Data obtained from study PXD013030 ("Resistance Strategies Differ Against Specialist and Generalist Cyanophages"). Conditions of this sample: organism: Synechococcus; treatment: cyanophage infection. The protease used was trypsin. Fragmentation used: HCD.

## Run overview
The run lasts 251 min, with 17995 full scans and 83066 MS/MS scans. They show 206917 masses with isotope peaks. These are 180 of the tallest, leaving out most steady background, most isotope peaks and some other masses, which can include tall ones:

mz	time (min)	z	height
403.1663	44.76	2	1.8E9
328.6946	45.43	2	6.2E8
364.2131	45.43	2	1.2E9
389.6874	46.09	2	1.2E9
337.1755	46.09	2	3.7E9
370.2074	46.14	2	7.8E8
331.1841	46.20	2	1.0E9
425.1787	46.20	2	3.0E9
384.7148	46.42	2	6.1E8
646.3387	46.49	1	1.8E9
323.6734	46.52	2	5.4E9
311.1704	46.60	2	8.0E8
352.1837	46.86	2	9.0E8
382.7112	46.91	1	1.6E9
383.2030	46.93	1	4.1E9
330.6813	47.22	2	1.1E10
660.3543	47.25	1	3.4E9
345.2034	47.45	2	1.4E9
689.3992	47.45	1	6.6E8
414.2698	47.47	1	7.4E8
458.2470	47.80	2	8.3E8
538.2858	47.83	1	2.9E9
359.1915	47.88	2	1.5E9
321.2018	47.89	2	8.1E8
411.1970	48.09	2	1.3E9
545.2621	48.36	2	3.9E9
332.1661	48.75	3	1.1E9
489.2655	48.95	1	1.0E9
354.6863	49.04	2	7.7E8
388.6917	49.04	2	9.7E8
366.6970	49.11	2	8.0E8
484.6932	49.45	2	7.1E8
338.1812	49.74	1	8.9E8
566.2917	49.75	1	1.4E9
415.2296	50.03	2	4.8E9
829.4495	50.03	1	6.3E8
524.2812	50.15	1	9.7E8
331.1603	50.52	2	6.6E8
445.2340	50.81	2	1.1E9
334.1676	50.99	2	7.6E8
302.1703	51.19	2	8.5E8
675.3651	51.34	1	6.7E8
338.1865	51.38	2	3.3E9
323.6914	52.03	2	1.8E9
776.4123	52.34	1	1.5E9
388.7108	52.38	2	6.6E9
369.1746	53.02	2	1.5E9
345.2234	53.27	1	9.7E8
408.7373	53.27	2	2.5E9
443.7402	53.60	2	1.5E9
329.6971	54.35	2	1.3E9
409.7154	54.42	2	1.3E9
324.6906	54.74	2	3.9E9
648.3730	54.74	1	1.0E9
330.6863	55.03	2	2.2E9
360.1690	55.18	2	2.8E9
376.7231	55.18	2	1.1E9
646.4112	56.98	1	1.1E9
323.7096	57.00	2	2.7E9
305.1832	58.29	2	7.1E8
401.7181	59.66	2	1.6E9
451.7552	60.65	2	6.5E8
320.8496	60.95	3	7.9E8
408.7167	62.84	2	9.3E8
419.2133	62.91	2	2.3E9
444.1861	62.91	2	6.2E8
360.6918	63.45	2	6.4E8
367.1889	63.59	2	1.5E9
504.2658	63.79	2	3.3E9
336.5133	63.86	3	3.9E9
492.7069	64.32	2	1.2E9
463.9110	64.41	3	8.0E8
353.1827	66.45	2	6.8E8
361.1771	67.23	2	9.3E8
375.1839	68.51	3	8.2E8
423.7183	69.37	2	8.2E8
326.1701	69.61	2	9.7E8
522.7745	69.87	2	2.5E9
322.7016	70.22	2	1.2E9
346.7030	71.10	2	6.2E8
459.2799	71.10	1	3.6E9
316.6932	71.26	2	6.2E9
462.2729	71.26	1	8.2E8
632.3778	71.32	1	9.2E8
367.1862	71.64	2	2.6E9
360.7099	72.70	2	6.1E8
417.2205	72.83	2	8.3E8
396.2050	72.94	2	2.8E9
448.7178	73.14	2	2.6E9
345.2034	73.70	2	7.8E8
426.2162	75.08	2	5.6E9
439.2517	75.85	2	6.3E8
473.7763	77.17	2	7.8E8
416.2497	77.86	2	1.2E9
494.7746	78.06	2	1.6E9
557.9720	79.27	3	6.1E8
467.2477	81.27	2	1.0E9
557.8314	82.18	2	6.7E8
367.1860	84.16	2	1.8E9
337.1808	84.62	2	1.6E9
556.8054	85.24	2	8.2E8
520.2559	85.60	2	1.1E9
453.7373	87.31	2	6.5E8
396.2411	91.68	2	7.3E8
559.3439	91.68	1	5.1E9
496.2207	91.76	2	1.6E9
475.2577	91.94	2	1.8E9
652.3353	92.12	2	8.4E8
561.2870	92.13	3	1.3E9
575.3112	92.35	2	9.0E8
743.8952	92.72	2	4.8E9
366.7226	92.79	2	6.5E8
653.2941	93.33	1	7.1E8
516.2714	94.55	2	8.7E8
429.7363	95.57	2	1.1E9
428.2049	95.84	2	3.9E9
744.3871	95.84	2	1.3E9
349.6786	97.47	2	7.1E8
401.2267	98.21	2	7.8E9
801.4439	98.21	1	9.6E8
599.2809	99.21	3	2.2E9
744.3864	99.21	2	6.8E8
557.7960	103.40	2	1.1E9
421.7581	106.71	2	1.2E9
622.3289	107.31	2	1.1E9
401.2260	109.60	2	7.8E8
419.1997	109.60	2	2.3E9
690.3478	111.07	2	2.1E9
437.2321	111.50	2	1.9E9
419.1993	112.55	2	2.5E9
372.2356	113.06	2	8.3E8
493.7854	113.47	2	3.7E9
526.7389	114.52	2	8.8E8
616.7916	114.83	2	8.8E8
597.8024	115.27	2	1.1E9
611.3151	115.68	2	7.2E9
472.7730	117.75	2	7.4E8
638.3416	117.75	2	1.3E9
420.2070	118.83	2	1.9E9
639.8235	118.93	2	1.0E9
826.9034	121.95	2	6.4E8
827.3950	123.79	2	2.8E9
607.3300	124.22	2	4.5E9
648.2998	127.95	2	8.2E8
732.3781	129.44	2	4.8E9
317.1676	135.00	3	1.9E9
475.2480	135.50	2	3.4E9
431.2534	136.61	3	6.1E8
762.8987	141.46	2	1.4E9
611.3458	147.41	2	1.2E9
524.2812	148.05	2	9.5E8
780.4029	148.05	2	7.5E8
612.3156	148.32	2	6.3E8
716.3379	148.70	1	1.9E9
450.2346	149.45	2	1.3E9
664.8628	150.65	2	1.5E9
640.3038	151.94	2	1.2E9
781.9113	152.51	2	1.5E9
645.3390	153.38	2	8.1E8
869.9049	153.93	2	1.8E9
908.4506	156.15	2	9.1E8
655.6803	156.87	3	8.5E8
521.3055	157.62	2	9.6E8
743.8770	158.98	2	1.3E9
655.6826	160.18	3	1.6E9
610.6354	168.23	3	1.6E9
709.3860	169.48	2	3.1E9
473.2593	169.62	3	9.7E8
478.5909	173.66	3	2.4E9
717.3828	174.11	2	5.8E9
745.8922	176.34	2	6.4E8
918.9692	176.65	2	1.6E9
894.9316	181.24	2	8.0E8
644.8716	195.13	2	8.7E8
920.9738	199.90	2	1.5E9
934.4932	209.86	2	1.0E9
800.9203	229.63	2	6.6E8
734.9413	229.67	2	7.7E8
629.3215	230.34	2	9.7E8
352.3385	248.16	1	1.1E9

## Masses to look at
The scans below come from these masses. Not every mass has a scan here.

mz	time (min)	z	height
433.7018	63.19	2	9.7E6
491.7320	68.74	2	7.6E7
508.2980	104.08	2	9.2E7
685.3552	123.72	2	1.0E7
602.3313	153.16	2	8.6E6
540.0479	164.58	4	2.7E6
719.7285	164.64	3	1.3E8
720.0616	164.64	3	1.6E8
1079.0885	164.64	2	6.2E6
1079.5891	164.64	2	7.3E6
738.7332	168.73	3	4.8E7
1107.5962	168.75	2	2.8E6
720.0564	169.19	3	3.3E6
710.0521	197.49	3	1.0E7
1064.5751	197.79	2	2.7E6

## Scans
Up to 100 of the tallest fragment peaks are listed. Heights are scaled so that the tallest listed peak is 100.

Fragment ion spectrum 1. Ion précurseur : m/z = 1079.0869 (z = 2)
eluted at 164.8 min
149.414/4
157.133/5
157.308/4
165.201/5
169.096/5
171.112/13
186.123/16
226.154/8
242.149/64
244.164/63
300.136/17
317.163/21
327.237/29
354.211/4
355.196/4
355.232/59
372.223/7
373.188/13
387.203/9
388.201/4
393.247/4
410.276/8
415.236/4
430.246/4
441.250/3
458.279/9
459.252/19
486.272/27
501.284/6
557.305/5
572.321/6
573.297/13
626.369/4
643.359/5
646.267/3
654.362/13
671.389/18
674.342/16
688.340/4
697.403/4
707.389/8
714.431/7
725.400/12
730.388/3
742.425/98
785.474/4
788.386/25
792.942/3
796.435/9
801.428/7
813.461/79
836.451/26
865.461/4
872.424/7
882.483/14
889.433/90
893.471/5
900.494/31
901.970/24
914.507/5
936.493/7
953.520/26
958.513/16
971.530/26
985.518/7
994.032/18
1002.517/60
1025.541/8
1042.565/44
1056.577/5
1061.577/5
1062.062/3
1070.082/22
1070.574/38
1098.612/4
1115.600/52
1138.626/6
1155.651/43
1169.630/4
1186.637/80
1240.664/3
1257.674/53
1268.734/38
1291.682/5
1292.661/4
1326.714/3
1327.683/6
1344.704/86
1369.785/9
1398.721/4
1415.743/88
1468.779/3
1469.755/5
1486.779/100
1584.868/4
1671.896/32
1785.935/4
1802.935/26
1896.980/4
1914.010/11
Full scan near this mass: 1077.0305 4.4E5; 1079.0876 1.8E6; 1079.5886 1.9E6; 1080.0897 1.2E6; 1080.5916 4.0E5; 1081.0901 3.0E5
Putative peptide: AVAIMK(+57.02)AASAALITNTNSQPK - 90%
Fragment assignments:
- b2, 171.112
- y2-18, 226.154
- b3, 242.149
- y2, 244.164
- int MK(+57.02), 317.163
- a4, 327.237
- y3-18, 354.211
- y3-17, 355.196
- b4, 355.232
- y3, 372.223
- int MK(+57.02)A, 388.201
- int VAIM, 415.236
- int IMK(+57.02), 430.246
- a5, 458.279
- y4, 459.252
- b5, 486.272
- int AIMK(+57.02), 501.284
- y5, 573.297
- b6-17, 654.362
- b6, 671.389
- y6, 674.342
- a7, 714.431
- b7-17, 725.400
- b7, 742.425
- y7, 788.386
- b16^2, 792.942
- b8-17, 796.435
- b8, 813.461
- y16^2, 836.451
- b9-18, 882.483
- y8, 889.433
- b18^2, 893.471
- b9, 900.494
- y17^2, 901.970
- b10-18, 953.520
- y18^2, 958.513
- b10, 971.530
- y19-17^2, 985.518
- y19^2, 994.032
- y9, 1002.517
- b11-17, 1025.541
- b11, 1042.565
- p-18^2, 1070.082
- p-17^2, 1070.574
- y10, 1115.600
- b12-17, 1138.626
- b12, 1155.651
- y11, 1186.637
- y12, 1257.674
- b13, 1268.734
- y13-17, 1327.683
- y13, 1344.704
- b14, 1369.785
- y14-17, 1398.721
- y14, 1415.743
- y15-18, 1468.779
- y15-17, 1469.755
- y15, 1486.779
- b16, 1584.868
- y16, 1671.896
- b18, 1785.935
- y17, 1802.935
- b19-17, 1896.980
- b19, 1914.010

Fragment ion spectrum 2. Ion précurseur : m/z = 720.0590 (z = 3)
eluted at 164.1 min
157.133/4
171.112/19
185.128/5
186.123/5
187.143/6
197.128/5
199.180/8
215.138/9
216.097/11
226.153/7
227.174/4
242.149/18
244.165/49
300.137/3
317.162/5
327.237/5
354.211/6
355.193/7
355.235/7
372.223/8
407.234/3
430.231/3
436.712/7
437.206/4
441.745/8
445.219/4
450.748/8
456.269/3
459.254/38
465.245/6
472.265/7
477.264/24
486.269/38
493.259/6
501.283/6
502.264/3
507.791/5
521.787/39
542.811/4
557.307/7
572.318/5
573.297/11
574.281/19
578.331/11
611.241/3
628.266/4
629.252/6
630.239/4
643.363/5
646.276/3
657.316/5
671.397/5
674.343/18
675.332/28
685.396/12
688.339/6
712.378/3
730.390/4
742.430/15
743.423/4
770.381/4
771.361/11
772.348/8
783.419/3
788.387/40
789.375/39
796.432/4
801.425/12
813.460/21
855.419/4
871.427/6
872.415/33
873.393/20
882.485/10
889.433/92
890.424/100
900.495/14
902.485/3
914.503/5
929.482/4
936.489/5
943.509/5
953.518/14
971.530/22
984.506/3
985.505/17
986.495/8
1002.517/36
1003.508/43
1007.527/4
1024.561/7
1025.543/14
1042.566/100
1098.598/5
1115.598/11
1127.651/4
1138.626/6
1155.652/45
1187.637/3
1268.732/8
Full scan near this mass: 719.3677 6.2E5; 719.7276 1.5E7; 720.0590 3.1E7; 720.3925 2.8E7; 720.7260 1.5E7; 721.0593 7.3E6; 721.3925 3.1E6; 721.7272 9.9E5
Putative peptide: unidentified

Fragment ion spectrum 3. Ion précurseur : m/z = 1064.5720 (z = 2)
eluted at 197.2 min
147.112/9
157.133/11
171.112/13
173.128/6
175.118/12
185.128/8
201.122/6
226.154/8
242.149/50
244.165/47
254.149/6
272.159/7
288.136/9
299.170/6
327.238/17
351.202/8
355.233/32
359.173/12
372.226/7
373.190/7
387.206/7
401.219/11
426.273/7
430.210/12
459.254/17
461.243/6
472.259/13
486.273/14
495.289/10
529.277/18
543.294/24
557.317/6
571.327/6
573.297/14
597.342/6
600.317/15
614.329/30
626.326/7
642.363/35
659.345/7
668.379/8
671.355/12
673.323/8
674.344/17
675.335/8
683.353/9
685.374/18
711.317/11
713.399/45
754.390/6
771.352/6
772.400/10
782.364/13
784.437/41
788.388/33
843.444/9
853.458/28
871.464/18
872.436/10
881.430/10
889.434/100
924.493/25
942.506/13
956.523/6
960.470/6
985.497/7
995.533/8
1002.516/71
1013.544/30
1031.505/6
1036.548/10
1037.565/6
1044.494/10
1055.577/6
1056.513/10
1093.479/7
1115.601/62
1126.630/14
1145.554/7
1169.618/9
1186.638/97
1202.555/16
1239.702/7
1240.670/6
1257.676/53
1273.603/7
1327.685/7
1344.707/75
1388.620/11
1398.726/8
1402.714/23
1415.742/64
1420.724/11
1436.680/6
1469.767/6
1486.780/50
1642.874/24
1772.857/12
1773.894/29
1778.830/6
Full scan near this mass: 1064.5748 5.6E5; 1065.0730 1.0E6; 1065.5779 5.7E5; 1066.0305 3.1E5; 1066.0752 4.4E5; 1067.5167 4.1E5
Compared with scan 1, this peptide measures about 29.03 Da lighter. The peaks in common include that scan's y8, y9, y10, y11, y12, y13, y14 and y15. Moved by the same mass: scan 1's b6 to 642.363, b7 to 713.399, b8 to 784.437, b9 to 871.464, b10 to 942.506.
Putative peptide: AVAIMK(+27.99)AASAALITNTNSQPK - 90%
Fragment assignments:
- y1, 147.112
- int AI-28, 157.133
- b2, 171.112
- int AI, 185.128
- y2-18, 226.154
- b3, 242.149
- y2, 244.165
- int MK(+27.99), 288.136
- int K(+27.99)AA, 299.170
- a4, 327.238
- b4, 355.233
- int MK(+27.99)A, 359.173
- y3, 372.226
- int IMK(+27.99), 401.219
- int MK(+27.99)AA, 430.210
- y4, 459.254
- int AIMK(+27.99), 472.259
- b5, 486.273
- y5, 573.297
- b6, 642.363
- y6, 674.344
- b7, 713.399
- b8, 784.437
- y7, 788.388
- b9-18, 853.458
- b9, 871.464
- y8, 889.434
- b10-18, 924.493
- b10, 942.506
- y9-17, 985.497
- b11-18, 995.533
- y9, 1002.516
- b11, 1013.544
- y10, 1115.601
- b12, 1126.630
- y11-17, 1169.618
- y11, 1186.638
- b13, 1239.702
- y12, 1257.676
- y13-17, 1327.685
- y13, 1344.707
- y14-17, 1398.726
- y14, 1415.742
- y15-17, 1469.767
- y15, 1486.780
- y16, 1642.874
- y17, 1773.894

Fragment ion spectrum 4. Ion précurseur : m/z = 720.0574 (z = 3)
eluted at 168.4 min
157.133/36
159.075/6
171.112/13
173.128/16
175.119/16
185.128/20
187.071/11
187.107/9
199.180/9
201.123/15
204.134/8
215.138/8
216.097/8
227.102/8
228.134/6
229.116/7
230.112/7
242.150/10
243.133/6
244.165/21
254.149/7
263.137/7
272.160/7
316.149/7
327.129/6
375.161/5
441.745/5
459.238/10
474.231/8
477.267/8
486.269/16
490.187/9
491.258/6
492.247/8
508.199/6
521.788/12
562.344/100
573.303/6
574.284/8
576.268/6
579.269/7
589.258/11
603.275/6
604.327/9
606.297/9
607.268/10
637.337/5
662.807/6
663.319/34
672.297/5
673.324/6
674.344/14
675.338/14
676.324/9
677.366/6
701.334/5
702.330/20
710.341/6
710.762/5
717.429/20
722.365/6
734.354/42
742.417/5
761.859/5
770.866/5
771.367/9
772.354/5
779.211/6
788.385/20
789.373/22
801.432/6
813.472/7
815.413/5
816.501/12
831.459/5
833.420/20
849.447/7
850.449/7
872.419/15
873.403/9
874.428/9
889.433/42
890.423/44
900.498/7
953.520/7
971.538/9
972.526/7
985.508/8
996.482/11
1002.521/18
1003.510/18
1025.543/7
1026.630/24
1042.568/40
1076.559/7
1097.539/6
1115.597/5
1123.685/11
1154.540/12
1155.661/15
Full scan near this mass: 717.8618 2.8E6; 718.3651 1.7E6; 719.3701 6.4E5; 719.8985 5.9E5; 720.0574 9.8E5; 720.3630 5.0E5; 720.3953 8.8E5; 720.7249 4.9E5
Against scan 1, this peptide measures about 0.99 Da heavier. Recurring here: that scan's b5, y2, y5, y6, y7, y8, y9 and y10. Shifted by that mass: scan 1's b10 to 972.526.
Putative peptide: AVAIMK(+58.01)AASAALITNTNSQPK - 65%
Fragment assignments:
- b2, 171.112
- b3, 242.150
- y2, 244.165
- b5, 486.269
- y5, 573.303
- y6, 674.344
- b14-17^2, 677.366
- y7-17, 771.367
- y7, 788.385
- b17^2, 850.449
- y8-17, 872.419
- y8, 889.433
- b10, 972.526
- y9-17, 985.508
- y9, 1002.521
- b11-18, 1025.543
- y10, 1115.597

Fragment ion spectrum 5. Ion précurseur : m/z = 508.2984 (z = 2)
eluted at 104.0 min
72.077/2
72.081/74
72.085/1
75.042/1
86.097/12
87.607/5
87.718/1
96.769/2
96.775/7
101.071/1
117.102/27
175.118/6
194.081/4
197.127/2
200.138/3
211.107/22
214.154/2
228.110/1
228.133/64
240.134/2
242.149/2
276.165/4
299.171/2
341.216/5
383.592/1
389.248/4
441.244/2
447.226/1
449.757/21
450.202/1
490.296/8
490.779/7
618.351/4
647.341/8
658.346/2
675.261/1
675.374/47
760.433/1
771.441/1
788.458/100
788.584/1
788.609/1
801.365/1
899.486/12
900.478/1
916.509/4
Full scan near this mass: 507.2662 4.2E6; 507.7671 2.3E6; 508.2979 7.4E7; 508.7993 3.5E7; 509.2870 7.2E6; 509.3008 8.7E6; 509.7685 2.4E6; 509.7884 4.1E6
Putative peptide: VQLGQTLTR - 99%
Fragment assignments:
- Imm-V, 72.081
- Imm-L/I, 86.097
- Imm-Q, 101.071
- y1, 175.118
- a2, 200.138
- b2-17, 211.107
- int QL-28, 214.154
- b2, 228.133
- int QL, 242.149
- y2, 276.165
- int QLG, 299.171
- b3, 341.216
- y3, 389.248
- y8-18^2, 449.757
- y4, 490.296
- y5, 618.351
- y6-17, 658.346
- y6, 675.374
- y7, 788.458
- y8-17, 899.486
- y8, 916.509

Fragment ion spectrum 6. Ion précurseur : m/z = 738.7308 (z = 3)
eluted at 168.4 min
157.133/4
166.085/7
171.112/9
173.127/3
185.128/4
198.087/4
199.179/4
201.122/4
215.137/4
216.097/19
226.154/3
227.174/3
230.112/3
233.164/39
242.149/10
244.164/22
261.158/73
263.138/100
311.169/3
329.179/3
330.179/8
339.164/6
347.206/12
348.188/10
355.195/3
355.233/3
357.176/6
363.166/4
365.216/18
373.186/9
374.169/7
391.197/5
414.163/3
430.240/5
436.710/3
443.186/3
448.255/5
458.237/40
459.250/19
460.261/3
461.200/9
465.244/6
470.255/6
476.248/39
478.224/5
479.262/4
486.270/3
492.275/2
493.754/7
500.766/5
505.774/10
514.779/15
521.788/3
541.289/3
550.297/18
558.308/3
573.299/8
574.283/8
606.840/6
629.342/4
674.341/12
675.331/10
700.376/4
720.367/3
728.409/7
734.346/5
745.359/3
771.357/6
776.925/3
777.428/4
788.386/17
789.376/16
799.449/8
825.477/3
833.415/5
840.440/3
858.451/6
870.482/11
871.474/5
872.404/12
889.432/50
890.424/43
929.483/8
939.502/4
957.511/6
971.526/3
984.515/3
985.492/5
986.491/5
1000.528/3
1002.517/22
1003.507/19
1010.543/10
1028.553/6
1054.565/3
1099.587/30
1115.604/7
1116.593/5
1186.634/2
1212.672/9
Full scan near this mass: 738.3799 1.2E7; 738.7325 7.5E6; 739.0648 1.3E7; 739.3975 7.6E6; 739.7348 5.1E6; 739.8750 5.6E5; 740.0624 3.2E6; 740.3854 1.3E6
Against scan 1, the neutral mass is about 57.01 Da heavier. Recurring here: that scan's y4, y5, y6, y7, y8, y9, y10 and y11. Shifted by that mass: scan 1's b6 to 728.409, b7 to 799.449, b8 to 870.482, b9 to 957.511, b10 to 1028.553.
Putative peptide: AVAIMK(+114.03)AASAALITNTNSQPK - 85%
Fragment assignments:
- b2, 171.112
- y2-18, 226.154
- int AAS, 230.112
- b3, 242.149
- y2, 244.164
- int ITN-18, 311.169
- int ITN, 329.179
- y3-17, 355.195
- b4, 355.233
- y8-17^2, 436.710
- y4, 459.250
- b9-18^2, 470.255
- b9^2, 479.262
- b5, 486.270
- b10-18^2, 505.774
- b10^2, 514.779
- b11-18^2, 541.289
- b11^2, 550.297
- y10^2, 558.308
- y5, 573.299
- b12^2, 606.840
- y12^2, 629.342
- y6, 674.341
- b6, 728.409
- y7-17, 771.357
- y7, 788.386
- b7, 799.449
- b8, 870.482
- y8-17, 872.404
- y8, 889.432
- b9-18, 939.502
- b9, 957.511
- y9-18, 984.515
- y9-17, 985.492
- y9-17 M+1, 986.491
- y9, 1002.517
- b10-18, 1010.543
- b10, 1028.553
- b11, 1099.587
- y10, 1115.604
- y11, 1186.634
- b12, 1212.672

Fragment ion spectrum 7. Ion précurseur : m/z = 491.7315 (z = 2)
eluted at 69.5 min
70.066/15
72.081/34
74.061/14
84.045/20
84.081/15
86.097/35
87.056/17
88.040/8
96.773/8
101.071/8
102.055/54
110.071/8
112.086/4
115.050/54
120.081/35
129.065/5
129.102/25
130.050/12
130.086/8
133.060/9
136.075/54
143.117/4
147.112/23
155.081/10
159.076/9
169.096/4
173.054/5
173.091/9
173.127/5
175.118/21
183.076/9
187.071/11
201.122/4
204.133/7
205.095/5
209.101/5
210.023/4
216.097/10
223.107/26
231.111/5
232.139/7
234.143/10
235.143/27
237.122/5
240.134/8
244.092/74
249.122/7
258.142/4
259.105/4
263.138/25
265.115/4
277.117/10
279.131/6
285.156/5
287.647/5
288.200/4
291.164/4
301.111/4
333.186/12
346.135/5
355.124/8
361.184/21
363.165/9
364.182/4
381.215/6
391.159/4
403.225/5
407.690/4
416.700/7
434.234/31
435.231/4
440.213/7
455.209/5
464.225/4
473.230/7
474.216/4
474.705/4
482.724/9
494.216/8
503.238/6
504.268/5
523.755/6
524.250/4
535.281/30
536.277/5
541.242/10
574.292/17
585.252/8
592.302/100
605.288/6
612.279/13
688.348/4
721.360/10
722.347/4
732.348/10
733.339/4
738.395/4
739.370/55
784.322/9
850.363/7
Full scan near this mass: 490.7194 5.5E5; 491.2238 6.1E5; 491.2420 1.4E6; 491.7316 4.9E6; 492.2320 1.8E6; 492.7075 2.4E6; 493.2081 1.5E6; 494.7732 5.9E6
Putative peptide: GGEFGTTTGR - 99%
Fragment assignments:
- Imm-T, 74.061
- Imm-E-18, 84.045
- a2, 87.056
- Imm-E, 102.055
- Imm-R-17, 112.086
- b2, 115.050
- Imm-F, 120.081
- y1, 175.118
- a3, 216.097
- y2, 232.139
- b3, 244.092
- y6-18^2, 287.647
- y3, 333.186
- y7-18^2, 361.184
- a4, 363.165
- b4, 391.159
- y4, 434.234
- p-18^2, 482.724
- y5, 535.281
- y6-18, 574.292
- y6, 592.302
- y7-18, 721.360
- y7-17, 722.347
- y7, 739.370

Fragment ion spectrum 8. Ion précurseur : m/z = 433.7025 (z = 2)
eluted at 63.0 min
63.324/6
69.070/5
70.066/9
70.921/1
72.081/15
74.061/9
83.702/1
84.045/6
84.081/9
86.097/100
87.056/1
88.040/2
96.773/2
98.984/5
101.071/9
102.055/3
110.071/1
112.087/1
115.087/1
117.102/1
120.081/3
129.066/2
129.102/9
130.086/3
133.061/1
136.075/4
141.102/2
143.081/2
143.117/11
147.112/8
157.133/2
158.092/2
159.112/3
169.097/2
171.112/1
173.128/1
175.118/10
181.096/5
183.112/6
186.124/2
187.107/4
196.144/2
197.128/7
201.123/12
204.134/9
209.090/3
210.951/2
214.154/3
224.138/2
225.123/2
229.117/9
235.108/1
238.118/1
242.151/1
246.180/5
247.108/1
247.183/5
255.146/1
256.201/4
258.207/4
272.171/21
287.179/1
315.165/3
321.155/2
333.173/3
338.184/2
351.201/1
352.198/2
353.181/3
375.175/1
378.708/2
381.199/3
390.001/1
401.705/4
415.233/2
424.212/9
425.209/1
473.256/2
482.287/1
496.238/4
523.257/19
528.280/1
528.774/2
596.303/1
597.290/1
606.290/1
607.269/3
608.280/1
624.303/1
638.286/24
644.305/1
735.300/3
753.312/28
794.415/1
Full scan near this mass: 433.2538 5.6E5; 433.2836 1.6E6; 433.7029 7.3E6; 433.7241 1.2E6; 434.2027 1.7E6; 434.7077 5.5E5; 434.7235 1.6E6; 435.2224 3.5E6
Putative peptide: IN(+0.98)DGQYR - 99%
Fragment assignments:
- Imm-Q-17, 84.045
- Imm-L/I, 86.097
- Imm-D, 88.040
- Imm-Q, 101.071
- Imm-R-17, 112.087
- Imm-Y, 136.075
- y1-17, 158.092
- y1, 175.118
- a2, 201.123
- b2, 229.117
- y2-17, 321.155
- y2, 338.184
- y4, 523.257
- y5, 638.286
- y6-18, 735.300
- y6, 753.312

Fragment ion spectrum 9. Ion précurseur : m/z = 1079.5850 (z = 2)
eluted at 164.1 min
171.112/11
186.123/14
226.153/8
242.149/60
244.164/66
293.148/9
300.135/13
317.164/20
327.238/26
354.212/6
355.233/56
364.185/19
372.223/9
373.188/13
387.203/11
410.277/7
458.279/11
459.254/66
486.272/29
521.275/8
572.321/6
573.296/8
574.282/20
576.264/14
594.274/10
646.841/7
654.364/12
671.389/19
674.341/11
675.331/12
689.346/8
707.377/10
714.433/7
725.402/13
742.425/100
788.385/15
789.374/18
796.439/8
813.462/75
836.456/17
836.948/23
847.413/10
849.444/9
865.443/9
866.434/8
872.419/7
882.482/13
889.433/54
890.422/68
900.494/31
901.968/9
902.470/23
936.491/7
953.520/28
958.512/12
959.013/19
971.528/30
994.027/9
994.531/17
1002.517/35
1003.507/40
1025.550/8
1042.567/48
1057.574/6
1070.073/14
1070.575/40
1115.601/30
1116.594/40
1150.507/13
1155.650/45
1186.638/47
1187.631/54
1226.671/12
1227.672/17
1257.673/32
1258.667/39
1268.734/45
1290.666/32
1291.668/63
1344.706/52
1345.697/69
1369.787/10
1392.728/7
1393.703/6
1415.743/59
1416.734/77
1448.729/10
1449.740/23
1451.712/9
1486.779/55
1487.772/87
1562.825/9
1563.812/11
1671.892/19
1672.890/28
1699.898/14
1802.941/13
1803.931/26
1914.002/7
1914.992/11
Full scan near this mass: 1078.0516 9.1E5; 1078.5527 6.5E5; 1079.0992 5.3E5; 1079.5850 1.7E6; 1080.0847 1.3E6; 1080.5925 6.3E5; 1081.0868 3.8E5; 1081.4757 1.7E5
Compared with scan 1, the neutral mass is about 1.00 Da heavier. The peaks in common include scan 1's y8, y9, y10, y11, y12, y13, y14 and y15. Shifted by that mass, divided by the ion's charge: scan 1's b19 to 1914.992, y16 to 1672.890, y16^2 to 836.948, y17 to 1803.931, y17^2 to 902.470.
Putative peptide: AVAIMK(+58.01)AASAALITNTNSQPK - 75%
Fragment assignments:
- b2, 171.112
- y2-18, 226.153
- b3, 242.149
- y2, 244.164
- a4, 327.238
- y3-18, 354.212
- b4, 355.233
- y3, 372.223
- a5, 458.279
- y4, 459.254
- b5, 486.272
- y5, 573.296
- b6-18, 654.364
- y6, 674.341
- b7-18, 725.402
- y7, 788.385
- b8-18, 796.439
- y16^2, 836.948
- y8, 889.433
- y17^2, 902.470
- y18^2, 959.013
- y19^2, 994.531
- y9, 1002.517
- b11-18, 1025.550
- p-18^2, 1070.575
- y10, 1115.601
- y11, 1186.638
- y11 M+1, 1187.631
- y12, 1257.673
- y12 M+1, 1258.667
- y13, 1344.706
- y13 M+1, 1345.697
- y14, 1415.743
- y14 M+1, 1416.734
- y15, 1486.779
- y15 M+1, 1487.772
- a17, 1671.892
- y16, 1672.890
- b17, 1699.898
- y17, 1803.931
- b19, 1914.992

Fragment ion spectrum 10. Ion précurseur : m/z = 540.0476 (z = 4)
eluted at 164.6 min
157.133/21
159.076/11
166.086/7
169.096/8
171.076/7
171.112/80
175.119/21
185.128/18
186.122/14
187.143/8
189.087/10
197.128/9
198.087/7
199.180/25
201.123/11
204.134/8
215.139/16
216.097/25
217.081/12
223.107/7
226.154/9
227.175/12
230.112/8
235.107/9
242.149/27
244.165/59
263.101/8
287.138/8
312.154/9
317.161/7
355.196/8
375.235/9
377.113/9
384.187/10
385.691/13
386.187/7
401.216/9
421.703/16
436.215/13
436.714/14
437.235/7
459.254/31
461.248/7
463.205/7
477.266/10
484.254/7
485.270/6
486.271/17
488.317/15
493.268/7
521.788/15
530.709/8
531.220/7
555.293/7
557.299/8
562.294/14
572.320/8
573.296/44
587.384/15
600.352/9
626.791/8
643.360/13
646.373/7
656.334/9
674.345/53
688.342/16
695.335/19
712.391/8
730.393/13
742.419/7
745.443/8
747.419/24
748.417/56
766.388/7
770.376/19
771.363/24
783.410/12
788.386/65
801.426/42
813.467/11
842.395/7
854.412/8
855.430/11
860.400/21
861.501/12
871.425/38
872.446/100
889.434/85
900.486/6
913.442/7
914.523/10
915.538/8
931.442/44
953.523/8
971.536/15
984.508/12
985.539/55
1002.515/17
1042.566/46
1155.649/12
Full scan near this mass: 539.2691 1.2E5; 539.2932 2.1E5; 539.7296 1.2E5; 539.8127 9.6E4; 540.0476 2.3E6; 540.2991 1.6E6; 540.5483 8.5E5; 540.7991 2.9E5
The same neutral mass as scan 1, in a different charge state and at about the same time. Shared peaks include scan 1's b12, y2, y4, y5, y6, y7, y8 and y9.
Putative peptide: AVAIMK(+57.02)AASAALITNTNSQPK - 55%; AVAIM(+57.02)KAASAALITNTNSQPK - 15%
Localization is not certain.
Fragment assignments for the first candidate:
- int AI-28, 157.133
- int AS, 159.076
- b2, 171.112
- int AI, 185.128
- int IT-28, 187.143
- int IT-18, 197.128
- int TN-18, 198.087
- int LI-28, 199.180
- int IT, 215.139
- int TN, 216.097
- y2-18, 226.154
- int LI, 227.175
- int AAS, 230.112
- b3, 242.149
- y2, 244.165
- int MK(+57.02), 317.161
- y3-17, 355.196
- y7-18^2, 385.691
- y7-17^2, 386.187
- y8-18^2, 436.215
- y8-18^2 M+1, 436.714
- y4, 459.254
- b10-18^2, 477.266
- b5, 486.271
- b11^2, 521.788
- y5, 573.296
- y6-18, 656.334
- y6, 674.345
- b7, 742.419
- y7-18, 770.376
- y7-17, 771.363
- y7, 788.386
- b8, 813.467
- y8-18, 871.425
- y8, 889.434
- b9, 900.486
- b10-18, 953.523
- b10, 971.536
- y9-18, 984.508
- y9, 1002.515
- b11, 1042.566
- b12, 1155.649

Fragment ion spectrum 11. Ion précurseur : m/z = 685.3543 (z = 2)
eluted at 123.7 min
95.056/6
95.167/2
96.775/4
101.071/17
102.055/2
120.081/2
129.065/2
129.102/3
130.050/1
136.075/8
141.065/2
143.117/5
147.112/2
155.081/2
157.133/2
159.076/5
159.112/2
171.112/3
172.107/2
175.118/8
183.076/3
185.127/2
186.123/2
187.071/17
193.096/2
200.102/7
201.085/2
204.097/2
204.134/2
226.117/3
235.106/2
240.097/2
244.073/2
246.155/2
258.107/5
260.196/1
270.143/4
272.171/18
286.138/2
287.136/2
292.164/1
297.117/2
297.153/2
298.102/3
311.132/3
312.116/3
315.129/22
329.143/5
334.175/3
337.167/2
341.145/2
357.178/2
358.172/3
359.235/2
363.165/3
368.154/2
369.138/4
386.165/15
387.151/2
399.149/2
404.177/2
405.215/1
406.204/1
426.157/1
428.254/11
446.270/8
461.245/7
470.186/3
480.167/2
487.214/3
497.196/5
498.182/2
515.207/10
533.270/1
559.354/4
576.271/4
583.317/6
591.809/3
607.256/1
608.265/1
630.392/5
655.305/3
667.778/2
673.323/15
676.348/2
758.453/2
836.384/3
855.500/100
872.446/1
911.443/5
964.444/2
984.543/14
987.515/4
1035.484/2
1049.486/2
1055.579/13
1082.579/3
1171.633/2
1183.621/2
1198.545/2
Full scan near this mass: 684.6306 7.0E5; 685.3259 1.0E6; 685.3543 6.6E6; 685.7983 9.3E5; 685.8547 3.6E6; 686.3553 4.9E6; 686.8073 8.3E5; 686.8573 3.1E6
Putative peptide: GEQAEPQALSLAR - 99%
Fragment assignments:
- Imm-Q, 101.071
- Imm-E, 102.055
- int AL-28, 157.133
- a2, 159.076
- int QA-28, 172.107
- y1, 175.118
- int AE-18, 183.076
- int AL, 185.127
- b2, 187.071
- int QA, 200.102
- int AE, 201.085
- int PQ, 226.117
- int EQ-18, 240.097
- y2, 246.155
- int EQ, 258.107
- a3, 287.136
- b3-18, 297.117
- int PQA, 297.153
- b3-17, 298.102
- int EQA-18, 311.132
- b3, 315.129
- int EQA, 329.143
- a4, 358.172
- y3, 359.235
- b4-18, 368.154
- b4-17, 369.138
- b4, 386.165
- y8^2, 428.254
- y4, 446.270
- a5, 487.214
- b5-18, 497.196
- b5-17, 498.182
- b5, 515.207
- y5, 559.354
- y11-18^2, 583.317
- y6, 630.392
- p-18^2, 676.348
- y7, 758.453
- y8, 855.500
- y9, 984.543
- y10, 1055.579

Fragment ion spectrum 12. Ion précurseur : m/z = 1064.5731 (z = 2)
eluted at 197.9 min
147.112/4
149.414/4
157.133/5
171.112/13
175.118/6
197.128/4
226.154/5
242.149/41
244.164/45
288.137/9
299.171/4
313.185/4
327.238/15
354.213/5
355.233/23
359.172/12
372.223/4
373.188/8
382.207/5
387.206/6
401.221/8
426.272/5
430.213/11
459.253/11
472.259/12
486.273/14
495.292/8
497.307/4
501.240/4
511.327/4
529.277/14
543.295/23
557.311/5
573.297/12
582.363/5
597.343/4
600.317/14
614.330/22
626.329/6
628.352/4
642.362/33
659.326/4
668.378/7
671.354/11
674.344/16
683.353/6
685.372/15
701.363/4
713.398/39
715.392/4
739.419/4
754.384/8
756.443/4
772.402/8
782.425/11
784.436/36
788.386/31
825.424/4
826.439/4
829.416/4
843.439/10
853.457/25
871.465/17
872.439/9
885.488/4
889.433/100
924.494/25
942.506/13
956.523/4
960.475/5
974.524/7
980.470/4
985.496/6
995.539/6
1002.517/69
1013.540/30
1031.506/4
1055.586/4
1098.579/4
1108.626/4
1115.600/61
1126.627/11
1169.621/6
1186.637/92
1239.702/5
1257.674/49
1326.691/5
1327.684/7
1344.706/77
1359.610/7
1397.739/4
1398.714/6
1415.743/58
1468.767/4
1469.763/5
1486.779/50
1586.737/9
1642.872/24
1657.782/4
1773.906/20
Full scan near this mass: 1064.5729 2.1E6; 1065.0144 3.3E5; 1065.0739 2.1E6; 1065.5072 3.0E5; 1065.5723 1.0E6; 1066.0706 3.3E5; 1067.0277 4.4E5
Same precursor as scan 3. Recurring here: scan 3's y10, y11, y12, y13, y14, y15, y16 and y17.
Putative peptide: AVAIMK(+27.99)AASAALITNTNSQPK - 90%
Fragment assignments:
- y1, 147.112
- b2, 171.112
- y2-18, 226.154
- b3, 242.149
- y2, 244.164
- int MK(+27.99), 288.137
- int K(+27.99)AA, 299.171
- a4, 327.238
- y3-18, 354.213
- b4, 355.233
- int MK(+27.99)A, 359.172
- y3, 372.223
- int IMK(+27.99), 401.221
- int MK(+27.99)AA, 430.213
- y4, 459.253
- int AIMK(+27.99), 472.259
- b5, 486.273
- y5, 573.297
- b6, 642.362
- y6, 674.344
- b7, 713.398
- a8, 756.443
- b8, 784.436
- y7, 788.386
- b17-18^2, 826.439
- b9-18, 853.457
- b9, 871.465
- y8, 889.433
- b10-18, 924.494
- b10, 942.506
- y9-17, 985.496
- b11-18, 995.539
- y9, 1002.517
- b11, 1013.540
- y10-17, 1098.579
- y10, 1115.600
- b12, 1126.627
- y11-17, 1169.621
- y11, 1186.637
- b13, 1239.702
- y12, 1257.674
- y13-18, 1326.691
- y13-17, 1327.684
- y13, 1344.706
- y14-18, 1397.739
- y14-17, 1398.714
- y14, 1415.743
- y15-18, 1468.767
- y15-17, 1469.763
- y15, 1486.779
- y16, 1642.872
- y17, 1773.906

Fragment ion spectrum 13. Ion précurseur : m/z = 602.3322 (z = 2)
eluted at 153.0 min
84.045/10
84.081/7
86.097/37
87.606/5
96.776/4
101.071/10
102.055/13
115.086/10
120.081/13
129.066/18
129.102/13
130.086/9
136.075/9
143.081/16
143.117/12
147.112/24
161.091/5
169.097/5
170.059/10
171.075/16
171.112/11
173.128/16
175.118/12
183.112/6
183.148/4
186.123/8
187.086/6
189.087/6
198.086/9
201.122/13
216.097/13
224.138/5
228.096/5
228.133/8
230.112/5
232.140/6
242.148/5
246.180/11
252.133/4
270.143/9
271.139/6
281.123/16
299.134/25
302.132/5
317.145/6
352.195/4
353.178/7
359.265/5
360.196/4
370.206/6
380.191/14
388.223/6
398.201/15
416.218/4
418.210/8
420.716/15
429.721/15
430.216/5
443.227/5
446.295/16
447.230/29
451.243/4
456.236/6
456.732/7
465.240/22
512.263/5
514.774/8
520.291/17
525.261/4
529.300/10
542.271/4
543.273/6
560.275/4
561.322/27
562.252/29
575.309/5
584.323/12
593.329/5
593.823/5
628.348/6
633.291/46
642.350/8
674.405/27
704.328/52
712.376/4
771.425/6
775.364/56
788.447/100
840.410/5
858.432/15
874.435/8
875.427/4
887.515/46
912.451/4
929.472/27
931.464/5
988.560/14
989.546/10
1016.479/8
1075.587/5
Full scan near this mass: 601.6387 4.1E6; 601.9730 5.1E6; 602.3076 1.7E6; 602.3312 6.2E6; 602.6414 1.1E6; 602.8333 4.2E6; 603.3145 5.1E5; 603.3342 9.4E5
Putative peptide: AGSTVNLDSLVK - 99%
Fragment assignments:
- Imm-K-17, 84.081
- Imm-L/I, 86.097
- a2, 101.071
- b2, 129.066
- y1-18, 129.102
- y1-17, 130.086
- y1, 147.112
- b3-18, 198.086
- b3, 216.097
- y2, 246.180
- b4-18, 299.134
- b4, 317.145
- y3, 359.265
- b5-18, 398.201
- y4, 446.295
- y10-18^2, 529.300
- y5, 561.322
- p-18^2, 593.329
- y6, 674.405
- y7-17, 771.425
- y7, 788.447
- y8, 887.515
- y9, 988.560
- y10, 1075.587

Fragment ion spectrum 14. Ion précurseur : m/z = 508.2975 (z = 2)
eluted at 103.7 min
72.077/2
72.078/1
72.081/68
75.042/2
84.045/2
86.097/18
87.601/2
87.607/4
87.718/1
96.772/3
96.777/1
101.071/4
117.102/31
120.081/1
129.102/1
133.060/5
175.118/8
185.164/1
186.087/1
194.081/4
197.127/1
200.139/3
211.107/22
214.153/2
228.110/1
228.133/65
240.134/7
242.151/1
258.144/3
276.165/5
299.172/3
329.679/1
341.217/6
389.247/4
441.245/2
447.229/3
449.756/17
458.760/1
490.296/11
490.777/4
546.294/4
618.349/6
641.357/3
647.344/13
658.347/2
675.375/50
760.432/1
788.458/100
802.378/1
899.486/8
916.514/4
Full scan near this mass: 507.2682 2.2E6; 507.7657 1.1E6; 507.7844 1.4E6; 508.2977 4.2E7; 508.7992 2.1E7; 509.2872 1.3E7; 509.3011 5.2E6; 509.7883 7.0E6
The same precursor as scan 5 and at about the same time. Shared peaks include scan 5's y1, y2, y3, y4, y5, y6, y7 and y8.
Putative peptide: VQLGQTLTR - 99%
Fragment assignments:
- Imm-V, 72.081
- Imm-Q-17, 84.045
- Imm-L/I, 86.097
- Imm-Q, 101.071
- y1, 175.118
- int GQ, 186.087
- a2, 200.139
- b2-17, 211.107
- int QL-28, 214.153
- b2, 228.133
- int QL, 242.151
- y2, 276.165
- int QLG, 299.172
- y6-17^2, 329.679
- b3, 341.217
- y3, 389.247
- y8-18^2, 449.756
- y8^2, 458.760
- y4, 490.296
- y5, 618.349
- y6-17, 658.347
- y6, 675.375
- y7, 788.458
- y8-17, 899.486
- y8, 916.514

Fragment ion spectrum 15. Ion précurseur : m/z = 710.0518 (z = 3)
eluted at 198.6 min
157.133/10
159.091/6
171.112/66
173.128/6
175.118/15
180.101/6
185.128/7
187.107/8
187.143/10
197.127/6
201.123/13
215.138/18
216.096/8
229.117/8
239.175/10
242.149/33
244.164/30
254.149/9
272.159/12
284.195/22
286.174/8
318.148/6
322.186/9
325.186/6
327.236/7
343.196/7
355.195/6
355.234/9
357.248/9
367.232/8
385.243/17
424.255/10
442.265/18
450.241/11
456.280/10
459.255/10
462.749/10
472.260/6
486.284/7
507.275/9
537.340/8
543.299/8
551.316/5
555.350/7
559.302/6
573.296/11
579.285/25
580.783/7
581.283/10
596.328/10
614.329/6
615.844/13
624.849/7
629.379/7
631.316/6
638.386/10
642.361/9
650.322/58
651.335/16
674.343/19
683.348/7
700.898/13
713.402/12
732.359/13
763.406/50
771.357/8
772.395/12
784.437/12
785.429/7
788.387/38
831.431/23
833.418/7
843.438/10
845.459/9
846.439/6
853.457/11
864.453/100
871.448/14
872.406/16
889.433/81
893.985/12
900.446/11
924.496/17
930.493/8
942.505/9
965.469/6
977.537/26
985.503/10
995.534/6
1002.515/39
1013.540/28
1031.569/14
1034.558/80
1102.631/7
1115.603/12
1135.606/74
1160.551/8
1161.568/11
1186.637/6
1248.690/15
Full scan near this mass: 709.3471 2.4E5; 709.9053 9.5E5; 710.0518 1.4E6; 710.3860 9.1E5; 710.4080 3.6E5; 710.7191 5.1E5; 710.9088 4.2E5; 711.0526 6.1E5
The same neutral mass as scan 12, at another charge. Recurring here: scan 12's y4, y5, y6, y7, y8, y9, y10 and y11.
Putative peptide: AVAIMK(+27.99)AASAALITNTNSQPK - 90%
Fragment assignments:
- b2, 171.112
- b3, 242.149
- y2, 244.164
- int VAI, 284.195
- a4, 327.236
- int SAAL, 343.196
- y3-17, 355.195
- b4, 355.234
- int LITN, 442.265
- y4, 459.255
- b10-18^2, 462.749
- int AIMK(+27.99), 472.260
- b11^2, 507.275
- y5, 573.296
- b6, 642.361
- y6, 674.343
- b7, 713.402
- y7-17, 771.357
- b8, 784.437
- y7, 788.387
- b9-18, 853.457
- y8-17, 872.406
- y8, 889.433
- b10-18, 924.496
- b10, 942.505
- b11-18, 995.534
- y9, 1002.515
- b11, 1013.540
- y10, 1115.603
- y11, 1186.637

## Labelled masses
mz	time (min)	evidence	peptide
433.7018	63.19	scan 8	IN(+0.98)DGQYR
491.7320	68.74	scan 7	GGEFGTTTGR
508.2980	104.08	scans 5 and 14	VQLGQTLTR
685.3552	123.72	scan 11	GEQAEPQALSLAR
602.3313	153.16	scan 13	AGSTVNLDSLVK
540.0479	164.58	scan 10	AVAIMK(+57.02)AASAALITNTNSQPK (uncertain)
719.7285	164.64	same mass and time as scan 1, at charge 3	AVAIMK(+57.02)AASAALITNTNSQPK
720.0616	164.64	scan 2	no label
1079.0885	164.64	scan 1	AVAIMK(+57.02)AASAALITNTNSQPK
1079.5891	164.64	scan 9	AVAIMK(+58.01)AASAALITNTNSQPK (uncertain)
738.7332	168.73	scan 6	AVAIMK(+114.03)AASAALITNTNSQPK
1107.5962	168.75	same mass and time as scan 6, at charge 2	AVAIMK(+114.03)AASAALITNTNSQPK
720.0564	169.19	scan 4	AVAIMK(+58.01)AASAALITNTNSQPK (uncertain)
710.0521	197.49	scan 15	AVAIMK(+27.99)AASAALITNTNSQPK
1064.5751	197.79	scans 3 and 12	AVAIMK(+27.99)AASAALITNTNSQPK